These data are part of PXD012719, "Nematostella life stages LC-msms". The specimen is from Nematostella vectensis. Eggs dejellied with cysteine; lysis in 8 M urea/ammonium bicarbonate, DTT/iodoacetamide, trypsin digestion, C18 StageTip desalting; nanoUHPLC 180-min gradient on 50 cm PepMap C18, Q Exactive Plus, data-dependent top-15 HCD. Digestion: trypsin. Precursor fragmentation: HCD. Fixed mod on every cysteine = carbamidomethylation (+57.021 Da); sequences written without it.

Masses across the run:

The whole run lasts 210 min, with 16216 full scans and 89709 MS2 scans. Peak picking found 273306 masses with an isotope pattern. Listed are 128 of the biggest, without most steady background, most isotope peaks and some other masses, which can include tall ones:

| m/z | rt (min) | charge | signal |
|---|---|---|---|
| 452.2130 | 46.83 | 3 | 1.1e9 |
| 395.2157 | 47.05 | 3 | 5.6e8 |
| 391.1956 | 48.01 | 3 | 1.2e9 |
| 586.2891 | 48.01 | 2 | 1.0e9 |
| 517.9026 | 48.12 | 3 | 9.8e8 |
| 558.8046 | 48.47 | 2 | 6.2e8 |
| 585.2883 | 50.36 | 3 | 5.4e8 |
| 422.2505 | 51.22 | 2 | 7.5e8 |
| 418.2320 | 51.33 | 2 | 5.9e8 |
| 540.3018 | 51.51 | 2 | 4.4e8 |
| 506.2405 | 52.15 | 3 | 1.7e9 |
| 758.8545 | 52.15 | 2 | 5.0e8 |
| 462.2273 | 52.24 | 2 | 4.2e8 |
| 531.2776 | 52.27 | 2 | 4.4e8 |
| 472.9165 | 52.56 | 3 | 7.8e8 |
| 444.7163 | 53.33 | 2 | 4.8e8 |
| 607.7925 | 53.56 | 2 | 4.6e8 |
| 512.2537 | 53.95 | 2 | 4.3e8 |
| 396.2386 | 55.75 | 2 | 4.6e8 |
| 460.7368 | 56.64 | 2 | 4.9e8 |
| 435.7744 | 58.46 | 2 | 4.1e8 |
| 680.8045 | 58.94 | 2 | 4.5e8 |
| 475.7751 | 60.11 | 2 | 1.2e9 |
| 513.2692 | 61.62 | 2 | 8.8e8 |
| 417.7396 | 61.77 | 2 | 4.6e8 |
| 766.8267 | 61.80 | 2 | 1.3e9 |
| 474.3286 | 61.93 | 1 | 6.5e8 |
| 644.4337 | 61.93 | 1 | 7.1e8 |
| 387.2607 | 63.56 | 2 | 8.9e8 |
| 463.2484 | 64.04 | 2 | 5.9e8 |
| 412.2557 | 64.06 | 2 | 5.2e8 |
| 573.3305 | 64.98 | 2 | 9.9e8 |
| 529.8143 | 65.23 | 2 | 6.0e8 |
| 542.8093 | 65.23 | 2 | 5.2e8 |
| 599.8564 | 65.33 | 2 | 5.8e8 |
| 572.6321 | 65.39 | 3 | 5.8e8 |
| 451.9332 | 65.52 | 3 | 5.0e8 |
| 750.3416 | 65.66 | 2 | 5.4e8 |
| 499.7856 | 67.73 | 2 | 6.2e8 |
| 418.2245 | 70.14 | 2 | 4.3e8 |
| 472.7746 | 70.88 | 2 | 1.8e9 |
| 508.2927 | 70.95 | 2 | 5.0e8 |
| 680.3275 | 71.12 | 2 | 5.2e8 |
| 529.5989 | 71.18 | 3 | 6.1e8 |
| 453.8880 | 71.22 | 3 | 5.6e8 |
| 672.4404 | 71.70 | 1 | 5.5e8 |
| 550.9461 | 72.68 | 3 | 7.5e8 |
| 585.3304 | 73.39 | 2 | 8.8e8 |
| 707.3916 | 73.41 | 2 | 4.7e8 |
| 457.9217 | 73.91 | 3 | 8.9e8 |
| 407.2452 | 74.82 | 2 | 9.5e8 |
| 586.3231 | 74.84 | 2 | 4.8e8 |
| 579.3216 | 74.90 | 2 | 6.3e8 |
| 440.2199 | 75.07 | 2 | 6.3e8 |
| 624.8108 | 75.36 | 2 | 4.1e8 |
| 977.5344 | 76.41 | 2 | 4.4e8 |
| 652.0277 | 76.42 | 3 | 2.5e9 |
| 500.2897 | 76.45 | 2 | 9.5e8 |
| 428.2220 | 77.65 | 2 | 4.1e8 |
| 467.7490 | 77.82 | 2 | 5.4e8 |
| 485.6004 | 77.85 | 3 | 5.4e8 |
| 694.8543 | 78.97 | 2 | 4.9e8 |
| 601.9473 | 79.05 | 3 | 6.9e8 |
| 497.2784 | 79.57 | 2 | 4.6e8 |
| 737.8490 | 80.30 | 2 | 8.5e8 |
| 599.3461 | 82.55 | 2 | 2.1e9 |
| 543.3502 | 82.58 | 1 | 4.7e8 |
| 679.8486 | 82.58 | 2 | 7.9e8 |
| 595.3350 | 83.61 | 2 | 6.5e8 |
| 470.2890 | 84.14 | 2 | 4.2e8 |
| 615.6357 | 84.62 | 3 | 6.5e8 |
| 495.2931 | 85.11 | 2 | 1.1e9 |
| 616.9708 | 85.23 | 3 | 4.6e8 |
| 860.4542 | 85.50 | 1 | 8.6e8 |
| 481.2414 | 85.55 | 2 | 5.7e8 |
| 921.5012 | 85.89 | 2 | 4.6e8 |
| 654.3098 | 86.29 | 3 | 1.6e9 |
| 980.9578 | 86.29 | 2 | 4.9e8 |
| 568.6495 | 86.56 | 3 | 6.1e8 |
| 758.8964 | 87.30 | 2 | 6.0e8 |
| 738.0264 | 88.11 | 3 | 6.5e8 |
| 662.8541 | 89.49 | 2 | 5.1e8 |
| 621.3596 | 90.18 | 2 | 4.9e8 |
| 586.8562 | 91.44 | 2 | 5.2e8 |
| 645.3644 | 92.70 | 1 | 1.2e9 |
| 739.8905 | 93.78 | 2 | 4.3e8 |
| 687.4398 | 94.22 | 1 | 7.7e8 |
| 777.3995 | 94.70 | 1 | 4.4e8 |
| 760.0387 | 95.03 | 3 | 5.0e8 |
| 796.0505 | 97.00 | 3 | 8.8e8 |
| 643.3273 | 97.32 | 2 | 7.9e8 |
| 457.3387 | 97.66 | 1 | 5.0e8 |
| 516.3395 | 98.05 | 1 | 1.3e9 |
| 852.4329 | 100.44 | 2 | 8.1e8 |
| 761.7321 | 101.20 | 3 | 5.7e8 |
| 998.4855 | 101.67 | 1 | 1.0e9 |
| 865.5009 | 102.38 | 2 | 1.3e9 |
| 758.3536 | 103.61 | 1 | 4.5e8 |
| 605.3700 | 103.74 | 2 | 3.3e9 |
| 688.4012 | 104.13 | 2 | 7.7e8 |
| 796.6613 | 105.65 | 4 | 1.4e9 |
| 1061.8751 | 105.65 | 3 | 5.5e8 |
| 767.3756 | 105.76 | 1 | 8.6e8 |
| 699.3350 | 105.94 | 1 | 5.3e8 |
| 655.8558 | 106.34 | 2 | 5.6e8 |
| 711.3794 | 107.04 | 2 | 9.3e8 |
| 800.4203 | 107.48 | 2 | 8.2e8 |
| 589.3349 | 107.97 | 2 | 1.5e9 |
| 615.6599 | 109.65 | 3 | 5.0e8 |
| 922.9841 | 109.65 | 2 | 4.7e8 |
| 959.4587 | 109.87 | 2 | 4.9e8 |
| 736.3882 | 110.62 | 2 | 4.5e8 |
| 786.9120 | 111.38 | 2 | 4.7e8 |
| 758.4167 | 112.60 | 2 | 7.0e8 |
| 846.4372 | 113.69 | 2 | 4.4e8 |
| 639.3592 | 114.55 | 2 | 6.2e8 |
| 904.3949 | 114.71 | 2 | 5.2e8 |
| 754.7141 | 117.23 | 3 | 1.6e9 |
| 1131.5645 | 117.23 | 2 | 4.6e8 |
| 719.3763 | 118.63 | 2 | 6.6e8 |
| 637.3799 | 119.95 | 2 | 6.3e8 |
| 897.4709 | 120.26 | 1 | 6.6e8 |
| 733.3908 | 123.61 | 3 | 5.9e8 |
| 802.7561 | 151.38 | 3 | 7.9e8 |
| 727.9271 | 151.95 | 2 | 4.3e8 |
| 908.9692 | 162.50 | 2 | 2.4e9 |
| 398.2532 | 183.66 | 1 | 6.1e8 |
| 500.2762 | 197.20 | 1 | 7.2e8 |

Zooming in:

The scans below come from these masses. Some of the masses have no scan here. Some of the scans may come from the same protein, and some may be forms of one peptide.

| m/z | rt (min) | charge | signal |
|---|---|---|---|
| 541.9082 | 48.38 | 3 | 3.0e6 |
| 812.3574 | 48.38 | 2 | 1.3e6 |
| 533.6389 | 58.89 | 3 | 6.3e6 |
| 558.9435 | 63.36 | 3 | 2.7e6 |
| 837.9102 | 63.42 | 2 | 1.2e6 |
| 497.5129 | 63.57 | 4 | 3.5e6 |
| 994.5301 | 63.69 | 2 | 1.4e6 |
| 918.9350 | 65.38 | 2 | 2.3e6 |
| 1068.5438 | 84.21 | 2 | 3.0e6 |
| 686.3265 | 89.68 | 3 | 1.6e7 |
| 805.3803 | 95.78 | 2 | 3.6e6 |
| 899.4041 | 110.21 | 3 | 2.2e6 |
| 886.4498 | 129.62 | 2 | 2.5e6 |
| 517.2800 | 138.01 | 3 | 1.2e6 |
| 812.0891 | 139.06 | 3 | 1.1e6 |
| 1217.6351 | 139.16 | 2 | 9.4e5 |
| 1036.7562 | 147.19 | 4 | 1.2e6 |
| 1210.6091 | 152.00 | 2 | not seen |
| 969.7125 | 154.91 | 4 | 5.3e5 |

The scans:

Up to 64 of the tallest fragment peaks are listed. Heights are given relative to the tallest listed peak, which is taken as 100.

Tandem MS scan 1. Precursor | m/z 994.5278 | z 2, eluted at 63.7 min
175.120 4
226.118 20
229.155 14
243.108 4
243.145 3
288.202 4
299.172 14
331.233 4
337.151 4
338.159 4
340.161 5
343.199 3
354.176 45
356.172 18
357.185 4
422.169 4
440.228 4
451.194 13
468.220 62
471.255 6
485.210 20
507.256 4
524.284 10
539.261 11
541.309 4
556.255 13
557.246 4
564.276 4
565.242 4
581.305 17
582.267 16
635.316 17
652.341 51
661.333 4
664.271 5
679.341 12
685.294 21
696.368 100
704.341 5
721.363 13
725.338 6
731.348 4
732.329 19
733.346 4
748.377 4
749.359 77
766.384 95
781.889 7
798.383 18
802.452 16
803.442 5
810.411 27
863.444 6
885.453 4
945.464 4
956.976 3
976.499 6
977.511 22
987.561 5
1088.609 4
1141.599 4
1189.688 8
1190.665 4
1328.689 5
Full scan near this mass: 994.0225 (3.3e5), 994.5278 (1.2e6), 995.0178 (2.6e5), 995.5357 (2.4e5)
Peptide call: AFHEAEITTGKPTCLLAK with an M+1 precursor
Probability: 85%
Next best: none close
Fragment assignments: 331.233 is y3, 338.159 is b3-H2O, 356.172 is b3, 485.210 is b4, 556.255 is b5, 685.294 is b6, 798.383 is b7, 802.452 is y7, 885.453 is b16++, 987.561 is y9, 1088.609 is y10

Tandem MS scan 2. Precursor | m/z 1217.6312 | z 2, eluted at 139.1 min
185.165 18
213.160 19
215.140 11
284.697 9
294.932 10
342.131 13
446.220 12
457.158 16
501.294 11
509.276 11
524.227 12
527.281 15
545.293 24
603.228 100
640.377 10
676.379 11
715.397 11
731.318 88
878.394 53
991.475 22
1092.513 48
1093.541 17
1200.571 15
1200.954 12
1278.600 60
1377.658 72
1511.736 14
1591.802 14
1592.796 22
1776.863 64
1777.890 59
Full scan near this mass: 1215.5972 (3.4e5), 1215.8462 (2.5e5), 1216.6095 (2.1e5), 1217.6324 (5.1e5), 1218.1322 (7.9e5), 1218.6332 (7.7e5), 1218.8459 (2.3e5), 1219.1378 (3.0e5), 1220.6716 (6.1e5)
Peptide call: VISSTGIGQTIVWTLFKPDEDQ
Probability: 99%
Next best: none close
Fragment assignments: 185.165 is a2, 213.160 is b2, 215.140 is TI internal, 342.131 is PDE internal, 457.158 is PDED internal, 527.281 is b6-H2O, 545.293 is b6, 603.228 is y5, 640.377 is b7-H2O, 715.397 is b8, 731.318 is y6, 878.394 is y7, 991.475 is y8, 1092.513 is y9, 1278.600 is y10, 1377.658 is y11, 1591.802 is y13, 1592.796 is y13 iso1, 1776.863 is y15

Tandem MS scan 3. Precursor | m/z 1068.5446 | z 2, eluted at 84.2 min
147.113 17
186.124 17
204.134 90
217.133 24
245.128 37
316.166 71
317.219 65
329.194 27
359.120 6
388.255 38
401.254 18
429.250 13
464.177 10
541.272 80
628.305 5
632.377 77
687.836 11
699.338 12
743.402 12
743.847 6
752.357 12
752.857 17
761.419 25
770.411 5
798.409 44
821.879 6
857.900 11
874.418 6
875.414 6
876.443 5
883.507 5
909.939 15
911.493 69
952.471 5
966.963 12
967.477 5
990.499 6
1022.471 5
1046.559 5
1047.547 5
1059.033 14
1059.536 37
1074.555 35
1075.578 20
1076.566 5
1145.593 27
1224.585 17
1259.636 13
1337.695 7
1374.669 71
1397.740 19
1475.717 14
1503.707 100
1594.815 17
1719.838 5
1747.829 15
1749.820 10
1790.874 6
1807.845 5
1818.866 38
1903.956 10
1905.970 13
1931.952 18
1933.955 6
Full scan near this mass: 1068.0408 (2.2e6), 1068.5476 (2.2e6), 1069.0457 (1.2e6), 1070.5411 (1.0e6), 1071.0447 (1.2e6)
Peptide call: ATRPDSAVIYANDEPFAIGK with an M+1 precursor
Probability: 99%
Next best: none close
Fragment assignments: 147.113 is y1, 186.124 is y2-H2O, 204.134 is y2, 217.133 is PF-CO internal, 245.128 is PF internal, 316.166 is PFA internal, 317.219 is y3, 329.194 is b3, 359.120 is NDE internal, 388.255 is y4, 429.250 is PFAI internal, 464.177 is YAND internal, 541.272 is b5, 628.305 is b6, 632.377 is y6, 687.836 is b13++, 699.338 is b7, 743.402 is y7-H2O, 743.847 is b14-NH3++, 752.357 is b14++, 752.857 is b14++ iso1, 761.419 is y7, 770.411 is a8, 798.409 is b8, 874.418 is b16++, 876.443 is y8, 909.939 is b17++, 911.493 is b9, 1046.559 is a10, 1059.033 is prec-H2O++, 1059.536 is prec-NH3++, 1074.555 is b10, 1145.593 is b11, 1224.585 is y11, 1259.636 is b12, 1374.669 is b13, 1475.717 is a14, 1503.707 is b14, 1594.815 is y15, 1719.838 is a16, 1747.829 is b16, 1790.874 is a17, 1818.866 is b17, 1903.956 is a18, 1931.952 is b18

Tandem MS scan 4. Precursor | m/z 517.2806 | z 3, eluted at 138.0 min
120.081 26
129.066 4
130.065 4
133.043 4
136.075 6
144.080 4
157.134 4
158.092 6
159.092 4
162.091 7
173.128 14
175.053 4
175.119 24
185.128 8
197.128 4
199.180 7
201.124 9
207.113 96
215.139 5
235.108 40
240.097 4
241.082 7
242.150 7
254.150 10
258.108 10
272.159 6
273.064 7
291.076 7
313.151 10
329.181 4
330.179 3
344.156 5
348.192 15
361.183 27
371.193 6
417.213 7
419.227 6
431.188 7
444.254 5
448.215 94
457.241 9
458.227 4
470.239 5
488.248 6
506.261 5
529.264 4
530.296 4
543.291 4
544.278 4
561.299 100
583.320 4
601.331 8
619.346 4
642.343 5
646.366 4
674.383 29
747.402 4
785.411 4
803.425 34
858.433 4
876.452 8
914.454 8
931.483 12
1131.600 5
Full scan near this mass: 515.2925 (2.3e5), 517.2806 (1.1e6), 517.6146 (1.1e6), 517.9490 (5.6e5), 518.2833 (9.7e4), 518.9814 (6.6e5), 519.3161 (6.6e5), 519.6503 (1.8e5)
Peptide call: SFLASLQEIISGER
Probability: 75%
Next best: none close
Fragment assignments: 120.081 is immonium F, 157.134 is LA-CO internal, 158.092 is y1-NH3, 173.128 is SL-CO internal, 175.119 is y1, 185.128 is LA internal, 201.124 is SL internal, 207.113 is a2, 235.108 is b2, 240.097 is QE-H2O internal, 242.150 is LQ internal, 254.150 is LAS-H2O internal, 258.108 is QE internal, 272.159 is LAS internal, 329.181 is y6-NH3++, 330.179 is b3-H2O, 344.156 is y3-NH3, 348.192 is b3, 361.183 is y3, 371.193 is LQE internal, 419.227 is b4, 431.188 is y4-NH3, 448.215 is y4, 457.241 is y8-H2O++, 458.227 is SLQE internal, 488.248 is b5-H2O, 506.261 is b5, 543.291 is y5-H2O, 544.278 is y5-NH3, 561.299 is y5, 601.331 is b6-H2O, 619.346 is b6, 674.383 is y6, 747.402 is b7, 785.411 is y7-H2O, 803.425 is y7, 858.433 is b8-H2O, 876.452 is b8, 914.454 is y8-NH3, 931.483 is y8, 1131.600 is y10

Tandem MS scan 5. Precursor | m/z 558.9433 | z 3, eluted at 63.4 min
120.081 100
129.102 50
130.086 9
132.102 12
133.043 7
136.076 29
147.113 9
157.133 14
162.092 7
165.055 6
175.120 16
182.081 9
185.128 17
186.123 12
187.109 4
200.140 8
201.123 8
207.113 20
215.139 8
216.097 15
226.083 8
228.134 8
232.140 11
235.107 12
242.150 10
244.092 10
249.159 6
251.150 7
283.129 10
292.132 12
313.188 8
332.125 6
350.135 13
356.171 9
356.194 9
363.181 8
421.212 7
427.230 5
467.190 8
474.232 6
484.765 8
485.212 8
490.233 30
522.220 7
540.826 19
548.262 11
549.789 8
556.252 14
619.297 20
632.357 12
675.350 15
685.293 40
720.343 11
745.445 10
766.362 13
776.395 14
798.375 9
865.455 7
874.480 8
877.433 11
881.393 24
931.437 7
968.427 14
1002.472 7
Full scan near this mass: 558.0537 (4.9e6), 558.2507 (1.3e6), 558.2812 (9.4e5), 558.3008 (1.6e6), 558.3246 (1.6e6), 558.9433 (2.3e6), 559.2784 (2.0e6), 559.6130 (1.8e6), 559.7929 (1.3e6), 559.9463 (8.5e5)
Peptide call: AFHEAEITTGKPTCL
Probability: 99%
Next best: none close
Fragment assignments: 120.081 is immonium F, 132.102 is y1, 133.043 is immonium C(cam), 292.132 is y2, 356.171 is b3, 467.190 is HEAE internal, 485.212 is b4, 490.233 is y4, 556.252 is b5, 675.350 is y6, 685.293 is b6, 720.343 is y13-NH3++, 776.395 is y7, 798.375 is b7, 877.433 is y8

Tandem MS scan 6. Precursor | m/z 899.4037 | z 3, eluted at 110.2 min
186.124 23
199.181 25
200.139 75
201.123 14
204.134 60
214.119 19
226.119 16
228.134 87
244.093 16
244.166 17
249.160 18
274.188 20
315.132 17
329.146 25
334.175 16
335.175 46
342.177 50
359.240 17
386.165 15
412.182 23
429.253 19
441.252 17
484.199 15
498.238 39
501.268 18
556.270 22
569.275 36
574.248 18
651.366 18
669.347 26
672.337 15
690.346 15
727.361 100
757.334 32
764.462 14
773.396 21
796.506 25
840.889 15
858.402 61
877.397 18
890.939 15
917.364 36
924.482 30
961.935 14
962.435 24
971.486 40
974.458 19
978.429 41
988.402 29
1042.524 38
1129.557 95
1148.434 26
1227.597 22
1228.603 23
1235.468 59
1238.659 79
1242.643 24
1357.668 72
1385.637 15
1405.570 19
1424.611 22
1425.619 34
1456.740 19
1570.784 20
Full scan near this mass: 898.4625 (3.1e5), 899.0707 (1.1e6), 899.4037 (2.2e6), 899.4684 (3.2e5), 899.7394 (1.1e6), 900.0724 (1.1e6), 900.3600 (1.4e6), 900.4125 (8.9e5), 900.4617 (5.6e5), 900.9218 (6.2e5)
Peptide call: QVFTDVGTGSLGQGLSCACGMAYMGK with an M+1 precursor
Probability: 90%
Next best: none close
Fragment assignments: 186.124 is y2-H2O, 200.139 is a2, 204.134 is y2, 228.134 is b2, 335.175 is y3, 498.238 is y4, 569.275 is y5, 574.248 is b5-NH3, 672.337 is b6-H2O, 690.346 is b6, 757.334 is y7, 917.364 is y8, 974.458 is b10-H2O, 988.402 is y9, 1148.434 is y10, 1235.468 is y11, 1405.570 is y13

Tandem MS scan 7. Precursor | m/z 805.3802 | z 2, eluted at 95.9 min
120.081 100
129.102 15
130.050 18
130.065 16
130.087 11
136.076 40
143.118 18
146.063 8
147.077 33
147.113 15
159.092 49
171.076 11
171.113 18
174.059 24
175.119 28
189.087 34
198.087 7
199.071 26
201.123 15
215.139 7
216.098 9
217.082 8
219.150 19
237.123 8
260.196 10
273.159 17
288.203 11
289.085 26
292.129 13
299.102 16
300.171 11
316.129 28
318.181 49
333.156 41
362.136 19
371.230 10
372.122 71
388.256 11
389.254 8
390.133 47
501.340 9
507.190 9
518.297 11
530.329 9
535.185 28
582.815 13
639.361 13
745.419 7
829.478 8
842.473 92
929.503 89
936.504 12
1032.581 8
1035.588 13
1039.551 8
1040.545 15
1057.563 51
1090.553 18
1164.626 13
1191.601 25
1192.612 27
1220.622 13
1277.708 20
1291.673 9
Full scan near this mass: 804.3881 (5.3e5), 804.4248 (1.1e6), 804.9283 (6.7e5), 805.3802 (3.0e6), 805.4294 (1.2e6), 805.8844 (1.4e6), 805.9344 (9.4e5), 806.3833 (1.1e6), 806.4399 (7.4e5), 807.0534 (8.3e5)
Peptide call: [Acetyl]-MDTYQSPSQEIIR
Probability: 99%
Next best: none close
Fragment assignments: 136.076 is immonium Y, 146.063 is a1, 174.059 is b1, 175.119 is y1, 189.087 is DT-CO internal, 198.087 is QS-H2O internal, 199.071 is DT-H2O internal, 216.098 is QS internal, 217.082 is DT internal, 288.203 is y2, 289.085 is b2, 292.129 is YQ internal, 362.136 is a3, 372.122 is b3-H2O, 390.133 is b3, 530.329 is y4, 535.185 is b4-H2O, 745.419 is y6, 842.473 is y7, 929.503 is y8, 1039.551 is y9-H2O, 1040.545 is y9-NH3, 1057.563 is y9, 1220.622 is y10

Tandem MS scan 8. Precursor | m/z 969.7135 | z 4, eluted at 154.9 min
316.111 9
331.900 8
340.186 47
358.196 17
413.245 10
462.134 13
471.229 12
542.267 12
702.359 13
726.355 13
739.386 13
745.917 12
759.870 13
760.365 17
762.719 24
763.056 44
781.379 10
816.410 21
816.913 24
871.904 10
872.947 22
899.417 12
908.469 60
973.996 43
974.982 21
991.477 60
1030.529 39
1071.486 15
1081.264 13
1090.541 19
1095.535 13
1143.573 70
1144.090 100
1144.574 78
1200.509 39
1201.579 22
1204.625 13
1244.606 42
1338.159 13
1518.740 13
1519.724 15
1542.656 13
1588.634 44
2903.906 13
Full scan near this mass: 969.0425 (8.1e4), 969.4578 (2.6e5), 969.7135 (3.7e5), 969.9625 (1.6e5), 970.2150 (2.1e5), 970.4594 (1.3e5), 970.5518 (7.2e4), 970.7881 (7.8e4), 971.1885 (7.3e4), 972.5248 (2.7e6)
Peptide call: LELGPTQCGDEWSDPELMALLDAELVHQFGNNFK with an M+2 precursor
Probability: 99%
Next best: none close
Fragment assignments: 316.111 is DAE internal, 340.186 is PEL internal, 413.245 is b4, 471.229 is PELM internal, 702.359 is y12++, 726.355 is y6, 739.386 is b7, 759.870 is y13++, 760.365 is y13++ iso1, 762.719 is y20+++, 763.056 is y20+++ iso1, 816.410 is y14++, 816.913 is y14++ iso1, 872.947 is y15++, 899.417 is b8, 908.469 is y16++, 973.996 is y17++, 991.477 is y8, 1030.529 is y18++, 1071.486 is b10, 1090.541 is y9, 1143.573 is y20++, 1200.509 is b11, 1244.606 is y22++, 1518.740 is y13, 1588.634 is b14

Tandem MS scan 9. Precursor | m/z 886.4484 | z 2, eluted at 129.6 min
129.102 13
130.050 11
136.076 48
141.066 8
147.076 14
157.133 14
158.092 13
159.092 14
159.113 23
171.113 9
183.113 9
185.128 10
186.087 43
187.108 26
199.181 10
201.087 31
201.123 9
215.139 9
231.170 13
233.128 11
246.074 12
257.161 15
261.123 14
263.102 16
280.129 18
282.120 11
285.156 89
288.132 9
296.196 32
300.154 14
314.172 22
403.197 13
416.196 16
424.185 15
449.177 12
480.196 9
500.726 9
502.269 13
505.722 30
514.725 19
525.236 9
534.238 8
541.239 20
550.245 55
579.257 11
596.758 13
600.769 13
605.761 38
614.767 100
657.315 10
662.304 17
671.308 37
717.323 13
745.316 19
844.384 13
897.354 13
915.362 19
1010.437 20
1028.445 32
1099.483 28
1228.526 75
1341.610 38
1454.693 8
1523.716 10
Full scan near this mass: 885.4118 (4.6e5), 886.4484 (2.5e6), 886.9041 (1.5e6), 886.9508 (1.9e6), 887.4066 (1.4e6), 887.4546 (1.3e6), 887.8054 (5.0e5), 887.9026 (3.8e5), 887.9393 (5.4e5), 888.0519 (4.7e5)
Peptide call: SGHPTSCTSIAELISVL
Probability: 99%
Next best: none close
Fragment assignments: 157.133 is IA-CO internal, 159.113 is SV-CO internal, 183.113 is SI-H2O internal, 185.128 is IA internal, 187.108 is SV internal, 201.087 is AE internal, 201.123 is SI internal, 231.170 is y2, 282.120 is b3, 314.172 is IAE internal, 449.177 is b9-H2O++, 505.722 is b10-H2O++, 514.725 is b10++, 541.239 is b11-H2O++, 550.245 is b11++, 605.761 is b12-H2O++, 614.767 is b12++, 662.304 is b13-H2O++, 671.308 is b13++, 897.354 is b9-H2O, 915.362 is b9, 1010.437 is b10-H2O, 1028.445 is b10, 1099.483 is b11, 1228.526 is b12, 1341.610 is b13, 1454.693 is b14, 1523.716 is b15-H2O

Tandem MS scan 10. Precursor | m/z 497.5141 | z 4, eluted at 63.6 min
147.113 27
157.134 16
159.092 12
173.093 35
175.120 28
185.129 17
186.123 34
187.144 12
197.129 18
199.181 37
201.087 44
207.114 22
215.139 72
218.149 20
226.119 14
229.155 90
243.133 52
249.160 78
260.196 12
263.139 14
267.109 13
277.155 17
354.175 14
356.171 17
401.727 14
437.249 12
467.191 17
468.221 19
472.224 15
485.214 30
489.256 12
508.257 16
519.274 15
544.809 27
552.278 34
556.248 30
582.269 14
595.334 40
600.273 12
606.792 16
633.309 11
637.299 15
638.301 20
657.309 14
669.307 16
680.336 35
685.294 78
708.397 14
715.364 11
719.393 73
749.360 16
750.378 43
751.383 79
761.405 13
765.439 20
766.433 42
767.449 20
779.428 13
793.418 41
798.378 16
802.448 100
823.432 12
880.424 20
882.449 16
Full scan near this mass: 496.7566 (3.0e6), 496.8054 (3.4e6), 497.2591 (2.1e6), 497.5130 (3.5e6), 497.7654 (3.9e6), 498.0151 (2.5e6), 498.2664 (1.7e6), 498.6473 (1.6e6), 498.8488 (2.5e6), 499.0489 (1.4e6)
Relative to scan 5, this peptide measures about 312.22 Da heavier. The peaks in common include scan 5's b3, b4, b5, b6 and b7. Shifted by that mass: that scan's y4 to 802.448 (y7 here).
Peptide call: AFHEAEITTGKPTCLLAK
Probability: 99%
Next best: none close
Fragment assignments: 147.113 is y1, 218.149 is y2, 356.171 is b3, 401.727 is y7++, 467.191 is HEAE internal, 472.224 is PTCL internal, 485.214 is b4, 544.809 is y10++, 556.248 is b5, 595.334 is y11++, 633.309 is b12-NH3++, 685.294 is b6, 798.378 is b7, 802.448 is y7

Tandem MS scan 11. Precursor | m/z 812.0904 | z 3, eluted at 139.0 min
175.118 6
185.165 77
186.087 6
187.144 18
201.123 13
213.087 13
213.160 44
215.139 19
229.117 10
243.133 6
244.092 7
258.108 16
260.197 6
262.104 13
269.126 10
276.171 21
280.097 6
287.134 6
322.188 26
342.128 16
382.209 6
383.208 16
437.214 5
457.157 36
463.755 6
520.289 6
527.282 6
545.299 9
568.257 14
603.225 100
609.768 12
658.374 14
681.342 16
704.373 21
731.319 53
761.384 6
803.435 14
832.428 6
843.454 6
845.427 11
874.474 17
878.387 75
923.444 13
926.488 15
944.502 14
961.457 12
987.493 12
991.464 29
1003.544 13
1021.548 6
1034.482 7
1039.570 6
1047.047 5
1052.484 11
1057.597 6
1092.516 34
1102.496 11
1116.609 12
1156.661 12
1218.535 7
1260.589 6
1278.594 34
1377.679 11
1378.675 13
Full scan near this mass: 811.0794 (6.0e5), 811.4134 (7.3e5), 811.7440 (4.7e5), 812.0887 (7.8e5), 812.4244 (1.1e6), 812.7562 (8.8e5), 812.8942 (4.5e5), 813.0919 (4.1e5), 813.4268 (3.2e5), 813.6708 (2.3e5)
The same neutral mass as scan 2, at another charge and at about the same time. Recurring here: scan 2's b6, y5, y6, y7, y8, y9, y10 and y11.
Peptide call: VISSTGIGQTIVWTLFKPDEDQ
Probability: 99%
Next best: none close
Fragment assignments: 185.165 is a2, 186.087 is GQ internal, 187.144 is TI-CO internal, 201.123 is IS internal, 213.087 is PD internal, 213.160 is b2, 215.139 is TI internal, 244.092 is y2-H2O, 262.104 is y2, 269.126 is GQT-H2O internal, 276.171 is FK internal, 287.134 is GQT internal, 342.128 is PDE internal, 457.157 is PDED internal, 527.282 is b6-H2O, 545.299 is b6, 603.225 is y5, 658.374 is b7, 731.319 is y6, 843.454 is b9, 878.387 is y7, 926.488 is b10-H2O, 944.502 is b10, 991.464 is y8, 1039.570 is b11-H2O, 1057.597 is b11, 1092.516 is y9, 1156.661 is b12, 1260.589 is y10-H2O, 1278.594 is y10, 1377.679 is y11, 1378.675 is y11 iso1

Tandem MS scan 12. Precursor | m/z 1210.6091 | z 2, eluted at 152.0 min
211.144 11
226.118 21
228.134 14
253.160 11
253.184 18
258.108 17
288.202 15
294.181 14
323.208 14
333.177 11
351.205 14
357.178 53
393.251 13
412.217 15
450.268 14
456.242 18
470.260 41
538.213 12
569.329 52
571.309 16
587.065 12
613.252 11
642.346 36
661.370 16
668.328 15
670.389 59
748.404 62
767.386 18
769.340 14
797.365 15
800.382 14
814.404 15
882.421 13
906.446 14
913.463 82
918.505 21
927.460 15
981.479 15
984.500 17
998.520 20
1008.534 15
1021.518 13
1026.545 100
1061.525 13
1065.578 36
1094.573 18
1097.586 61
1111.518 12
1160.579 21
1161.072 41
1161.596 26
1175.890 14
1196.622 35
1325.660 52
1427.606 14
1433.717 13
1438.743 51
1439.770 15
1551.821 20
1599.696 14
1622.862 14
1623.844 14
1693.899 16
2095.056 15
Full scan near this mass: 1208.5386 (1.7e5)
Peptide call: VPQSGPCAALLEMFGISAGCIIK with an M+1 precursor
Probability: 99%
Next best: none close
Fragment assignments: 412.217 is b4, 661.370 is y6, 748.404 is y7, 797.365 is b8, 918.505 is y9, 927.460 is y17++, 981.479 is b10, 1065.578 is y10, 1094.573 is b11, 1160.579 is y22++, 1161.072 is y22++ iso1, 1196.622 is y11, 1325.660 is y12, 1438.743 is y13, 1551.821 is y14, 1622.862 is y15, 1693.899 is y16, 2095.056 is y20

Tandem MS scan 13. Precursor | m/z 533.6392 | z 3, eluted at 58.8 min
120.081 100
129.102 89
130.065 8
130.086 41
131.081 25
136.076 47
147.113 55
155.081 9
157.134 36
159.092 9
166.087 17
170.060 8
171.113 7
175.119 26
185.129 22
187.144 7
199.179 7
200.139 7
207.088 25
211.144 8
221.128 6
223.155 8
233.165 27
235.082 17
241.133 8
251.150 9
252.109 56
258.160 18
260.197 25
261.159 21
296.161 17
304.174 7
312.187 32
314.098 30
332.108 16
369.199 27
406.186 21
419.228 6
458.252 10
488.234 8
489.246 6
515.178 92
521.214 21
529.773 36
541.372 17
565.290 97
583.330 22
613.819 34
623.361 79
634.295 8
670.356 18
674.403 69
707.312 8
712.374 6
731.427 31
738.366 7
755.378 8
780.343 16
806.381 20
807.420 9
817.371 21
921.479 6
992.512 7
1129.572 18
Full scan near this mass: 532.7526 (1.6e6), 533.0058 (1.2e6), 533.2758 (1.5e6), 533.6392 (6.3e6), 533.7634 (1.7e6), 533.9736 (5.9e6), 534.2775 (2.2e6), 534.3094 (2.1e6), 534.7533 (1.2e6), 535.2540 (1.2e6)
Peptide call: HNPRPVIEDAPLLK
Probability: 99%
Next best: none close
Fragment assignments: 129.102 is y1-H2O, 130.086 is y1-NH3, 147.113 is y1, 187.144 is y3++, 235.082 is b2-NH3, 252.109 is b2, 260.197 is y2, 488.234 is b4-NH3, 529.773 is b9++, 541.372 is y5, 565.290 is b10++, 613.819 is b11++, 670.356 is b12++, 674.403 is y12++, 731.427 is y13++, 1129.572 is b10

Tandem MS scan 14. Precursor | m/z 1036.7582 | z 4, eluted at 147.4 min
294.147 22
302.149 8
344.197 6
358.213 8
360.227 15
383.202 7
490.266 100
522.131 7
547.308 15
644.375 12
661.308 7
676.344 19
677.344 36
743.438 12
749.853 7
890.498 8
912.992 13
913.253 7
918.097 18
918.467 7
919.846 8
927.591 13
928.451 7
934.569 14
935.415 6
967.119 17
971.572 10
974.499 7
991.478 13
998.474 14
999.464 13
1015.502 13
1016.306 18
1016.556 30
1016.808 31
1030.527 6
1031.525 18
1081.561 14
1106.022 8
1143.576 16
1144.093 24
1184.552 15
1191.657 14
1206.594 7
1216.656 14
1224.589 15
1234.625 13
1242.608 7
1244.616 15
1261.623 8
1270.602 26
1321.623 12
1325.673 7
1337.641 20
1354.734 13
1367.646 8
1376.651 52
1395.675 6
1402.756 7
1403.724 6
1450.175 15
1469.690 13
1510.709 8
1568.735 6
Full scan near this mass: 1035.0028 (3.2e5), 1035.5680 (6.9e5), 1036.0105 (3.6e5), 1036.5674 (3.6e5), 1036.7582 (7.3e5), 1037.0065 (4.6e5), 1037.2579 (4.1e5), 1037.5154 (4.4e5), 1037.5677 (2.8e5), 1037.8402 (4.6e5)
Peptide call: IRLELGPTQCGDEWSDPELMALLDAELVHQFGNNFK with an M+1 precursor
Probability: 60%
Next best: none close
Fragment assignments: 991.478 is y8, 1030.527 is y18++, 1143.576 is y20++, 1244.616 is y22++, 1337.641 is y23++, 1403.724 is y12, 1469.690 is b13

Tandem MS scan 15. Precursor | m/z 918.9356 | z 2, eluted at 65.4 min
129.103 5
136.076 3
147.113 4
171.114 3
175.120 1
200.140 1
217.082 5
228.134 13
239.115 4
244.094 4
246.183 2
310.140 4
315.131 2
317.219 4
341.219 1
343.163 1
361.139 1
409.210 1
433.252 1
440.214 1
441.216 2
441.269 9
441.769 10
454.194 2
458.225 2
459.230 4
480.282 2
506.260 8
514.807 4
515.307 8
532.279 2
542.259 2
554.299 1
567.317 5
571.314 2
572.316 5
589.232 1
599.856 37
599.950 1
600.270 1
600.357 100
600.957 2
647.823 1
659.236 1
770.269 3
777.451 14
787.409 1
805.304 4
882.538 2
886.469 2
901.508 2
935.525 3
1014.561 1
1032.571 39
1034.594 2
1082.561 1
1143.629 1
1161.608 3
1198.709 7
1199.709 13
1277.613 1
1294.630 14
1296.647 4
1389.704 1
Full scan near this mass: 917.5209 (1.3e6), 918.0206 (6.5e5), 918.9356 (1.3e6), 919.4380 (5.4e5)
Peptide call: SEGSSNNEPGTPISYAVK
Probability: 99%
Next best: none close
Fragment assignments: 129.103 is y1-H2O, 136.076 is immonium Y, 147.113 is y1, 217.082 is b2, 246.183 is y2, 317.219 is y3, 361.139 is b4, 480.282 is y4, 532.279 is PISYA internal, 567.317 is y5, 572.316 is y11-H2O++, 659.236 is b7-NH3, 777.451 is y7, 805.304 is b8, 935.525 is y9, 1014.561 is y10-H2O, 1032.571 is y10, 1161.608 is y11, 1389.704 is y13

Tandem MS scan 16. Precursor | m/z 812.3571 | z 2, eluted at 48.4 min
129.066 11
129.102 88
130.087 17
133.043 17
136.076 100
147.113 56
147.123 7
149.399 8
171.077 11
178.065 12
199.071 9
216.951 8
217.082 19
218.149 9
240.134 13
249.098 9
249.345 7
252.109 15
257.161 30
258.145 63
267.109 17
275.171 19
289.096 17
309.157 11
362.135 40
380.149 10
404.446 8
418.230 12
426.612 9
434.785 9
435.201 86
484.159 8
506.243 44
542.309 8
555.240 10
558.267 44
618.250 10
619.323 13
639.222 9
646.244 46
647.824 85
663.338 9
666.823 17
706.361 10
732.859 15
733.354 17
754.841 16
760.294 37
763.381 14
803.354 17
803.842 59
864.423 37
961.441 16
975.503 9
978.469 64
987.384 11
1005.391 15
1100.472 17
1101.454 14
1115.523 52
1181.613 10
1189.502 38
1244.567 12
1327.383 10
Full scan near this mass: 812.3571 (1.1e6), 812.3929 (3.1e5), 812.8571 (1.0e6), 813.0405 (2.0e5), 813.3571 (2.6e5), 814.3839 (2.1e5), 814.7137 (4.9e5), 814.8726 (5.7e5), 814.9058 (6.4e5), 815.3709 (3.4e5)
Peptide call: DTYEHNTGSLACQK
Probability: 99%
Next best: none close
Fragment assignments: 129.102 is y1-H2O, 130.087 is y1-NH3, 133.043 is immonium C(cam), 136.076 is immonium Y, 147.113 is y1, 199.071 is b2-H2O, 217.082 is b2, 249.098 is EH-H2O internal, 252.109 is HN internal, 257.161 is y2-H2O, 258.145 is y2-NH3, 267.109 is EH internal, 275.171 is y2, 289.096 is CQ internal, 362.135 is b3-H2O, 380.149 is b3, 435.201 is y3, 506.243 is y4, 558.267 is y10++, 618.250 is a5, 619.323 is y5, 646.244 is b5, 706.361 is y6, 754.841 is y13++, 760.294 is b6, 763.381 is y7, 803.354 is prec-H2O++, 803.842 is prec-NH3++, 864.423 is y8, 961.441 is y9-NH3, 978.469 is y9, 987.384 is b9-H2O, 1005.391 is b9, 1100.472 is b10-H2O, 1101.454 is b10-NH3, 1115.523 is y10, 1189.502 is b11, 1244.567 is y11

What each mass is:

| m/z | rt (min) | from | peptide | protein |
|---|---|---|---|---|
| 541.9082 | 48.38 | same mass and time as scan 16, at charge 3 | DTYEHNTGSLACQK | Sushi, von Willebrand factor type A, EGF and pentraxin domain-containing protein 1-like (A7SNM7) |
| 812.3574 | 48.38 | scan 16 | DTYEHNTGSLACQK | Sushi, von Willebrand factor type A, EGF and pentraxin domain-containing protein 1-like (A7SNM7) |
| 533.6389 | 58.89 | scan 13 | HNPRPVIEDAPLLK | transketolase (A7RMW9) |
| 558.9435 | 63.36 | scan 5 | AFHEAEITTGKPTCL | transketolase (A7RMW9) |
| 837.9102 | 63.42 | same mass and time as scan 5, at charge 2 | AFHEAEITTGKPTCL | transketolase (A7RMW9) |
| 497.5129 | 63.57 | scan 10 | AFHEAEITTGKPTCLLAK | transketolase (A7RMW9) |
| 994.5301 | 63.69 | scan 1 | AFHEAEITTGKPTCLLAK with an M+1 precursor | transketolase (A7RMW9) |
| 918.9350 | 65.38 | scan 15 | SEGSSNNEPGTPISYAVK | Sushi, von Willebrand factor type A, EGF and pentraxin domain-containing protein 1-like (A7SNM7) |
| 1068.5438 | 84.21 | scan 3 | ATRPDSAVIYANDEPFAIGK with an M+1 precursor | transketolase (A7RMW9) |
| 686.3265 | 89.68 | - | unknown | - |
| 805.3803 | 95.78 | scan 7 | [Acetyl]-MDTYQSPSQEIIR | transketolase (A7RMW9) |
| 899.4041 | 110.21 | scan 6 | QVFTDVGTGSLGQGLSCACGMAYMGK with an M+1 precursor | transketolase (A7RMW9) |
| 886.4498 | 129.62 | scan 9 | SGHPTSCTSIAELISVL | transketolase (A7RMW9) |
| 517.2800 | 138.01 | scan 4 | SFLASLQEIISGER (uncertain) | - |
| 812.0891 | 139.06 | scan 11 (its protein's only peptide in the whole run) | VISSTGIGQTIVWTLFKPDEDQ | GTP cyclohydrolase 1 feedback regulatory protein (A7SW52) (rests on one peptide) |
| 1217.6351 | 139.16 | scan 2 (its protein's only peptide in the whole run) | VISSTGIGQTIVWTLFKPDEDQ | GTP cyclohydrolase 1 feedback regulatory protein (A7SW52) (rests on one peptide) |
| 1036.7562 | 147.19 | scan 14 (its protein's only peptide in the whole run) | IRLELGPTQCGDEWSDPELMALLDAELVHQFGNNFK with an M+1 precursor (uncertain) | GTP cyclohydrolase 1 feedback regulatory protein (A7SW52), if the peptide is right (rests on one peptide) |
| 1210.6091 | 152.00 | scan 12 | VPQSGPCAALLEMFGISAGCIIK with an M+1 precursor | transketolase (A7RMW9) |
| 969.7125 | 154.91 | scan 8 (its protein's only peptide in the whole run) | LELGPTQCGDEWSDPELMALLDAELVHQFGNNFK with an M+2 precursor | GTP cyclohydrolase 1 feedback regulatory protein (A7SW52) (rests on one peptide) |

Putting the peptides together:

- Scans 1, 3, 5, 6, 7, 9, 10, 12 and 13: 8 peptides of transketolase (NEMVEDRAFT_v1g87200, A7RMW9). These scans cover residues 1-13, 35-51, 115-140, 227-244, 287-300, 475-494 and 594-616 of its 624 residues.
- Scans 2, 8 and 11: 2 peptides of GTP cyclohydrolase 1 feedback regulatory protein (NEMVEDRAFT_v1g194136, A7SW52). These scans cover residues 12-45 and 67-88 of its 88 residues. Scan 14 may belong here too.
- Scans 15 and 16: 2 peptides of Sushi, von Willebrand factor type A, EGF and pentraxin domain-containing protein 1-like (NEMVEDRAFT_v1g125015, A7SNM7). These scans cover residues 746-759 and 1180-1197 of its 1255 residues.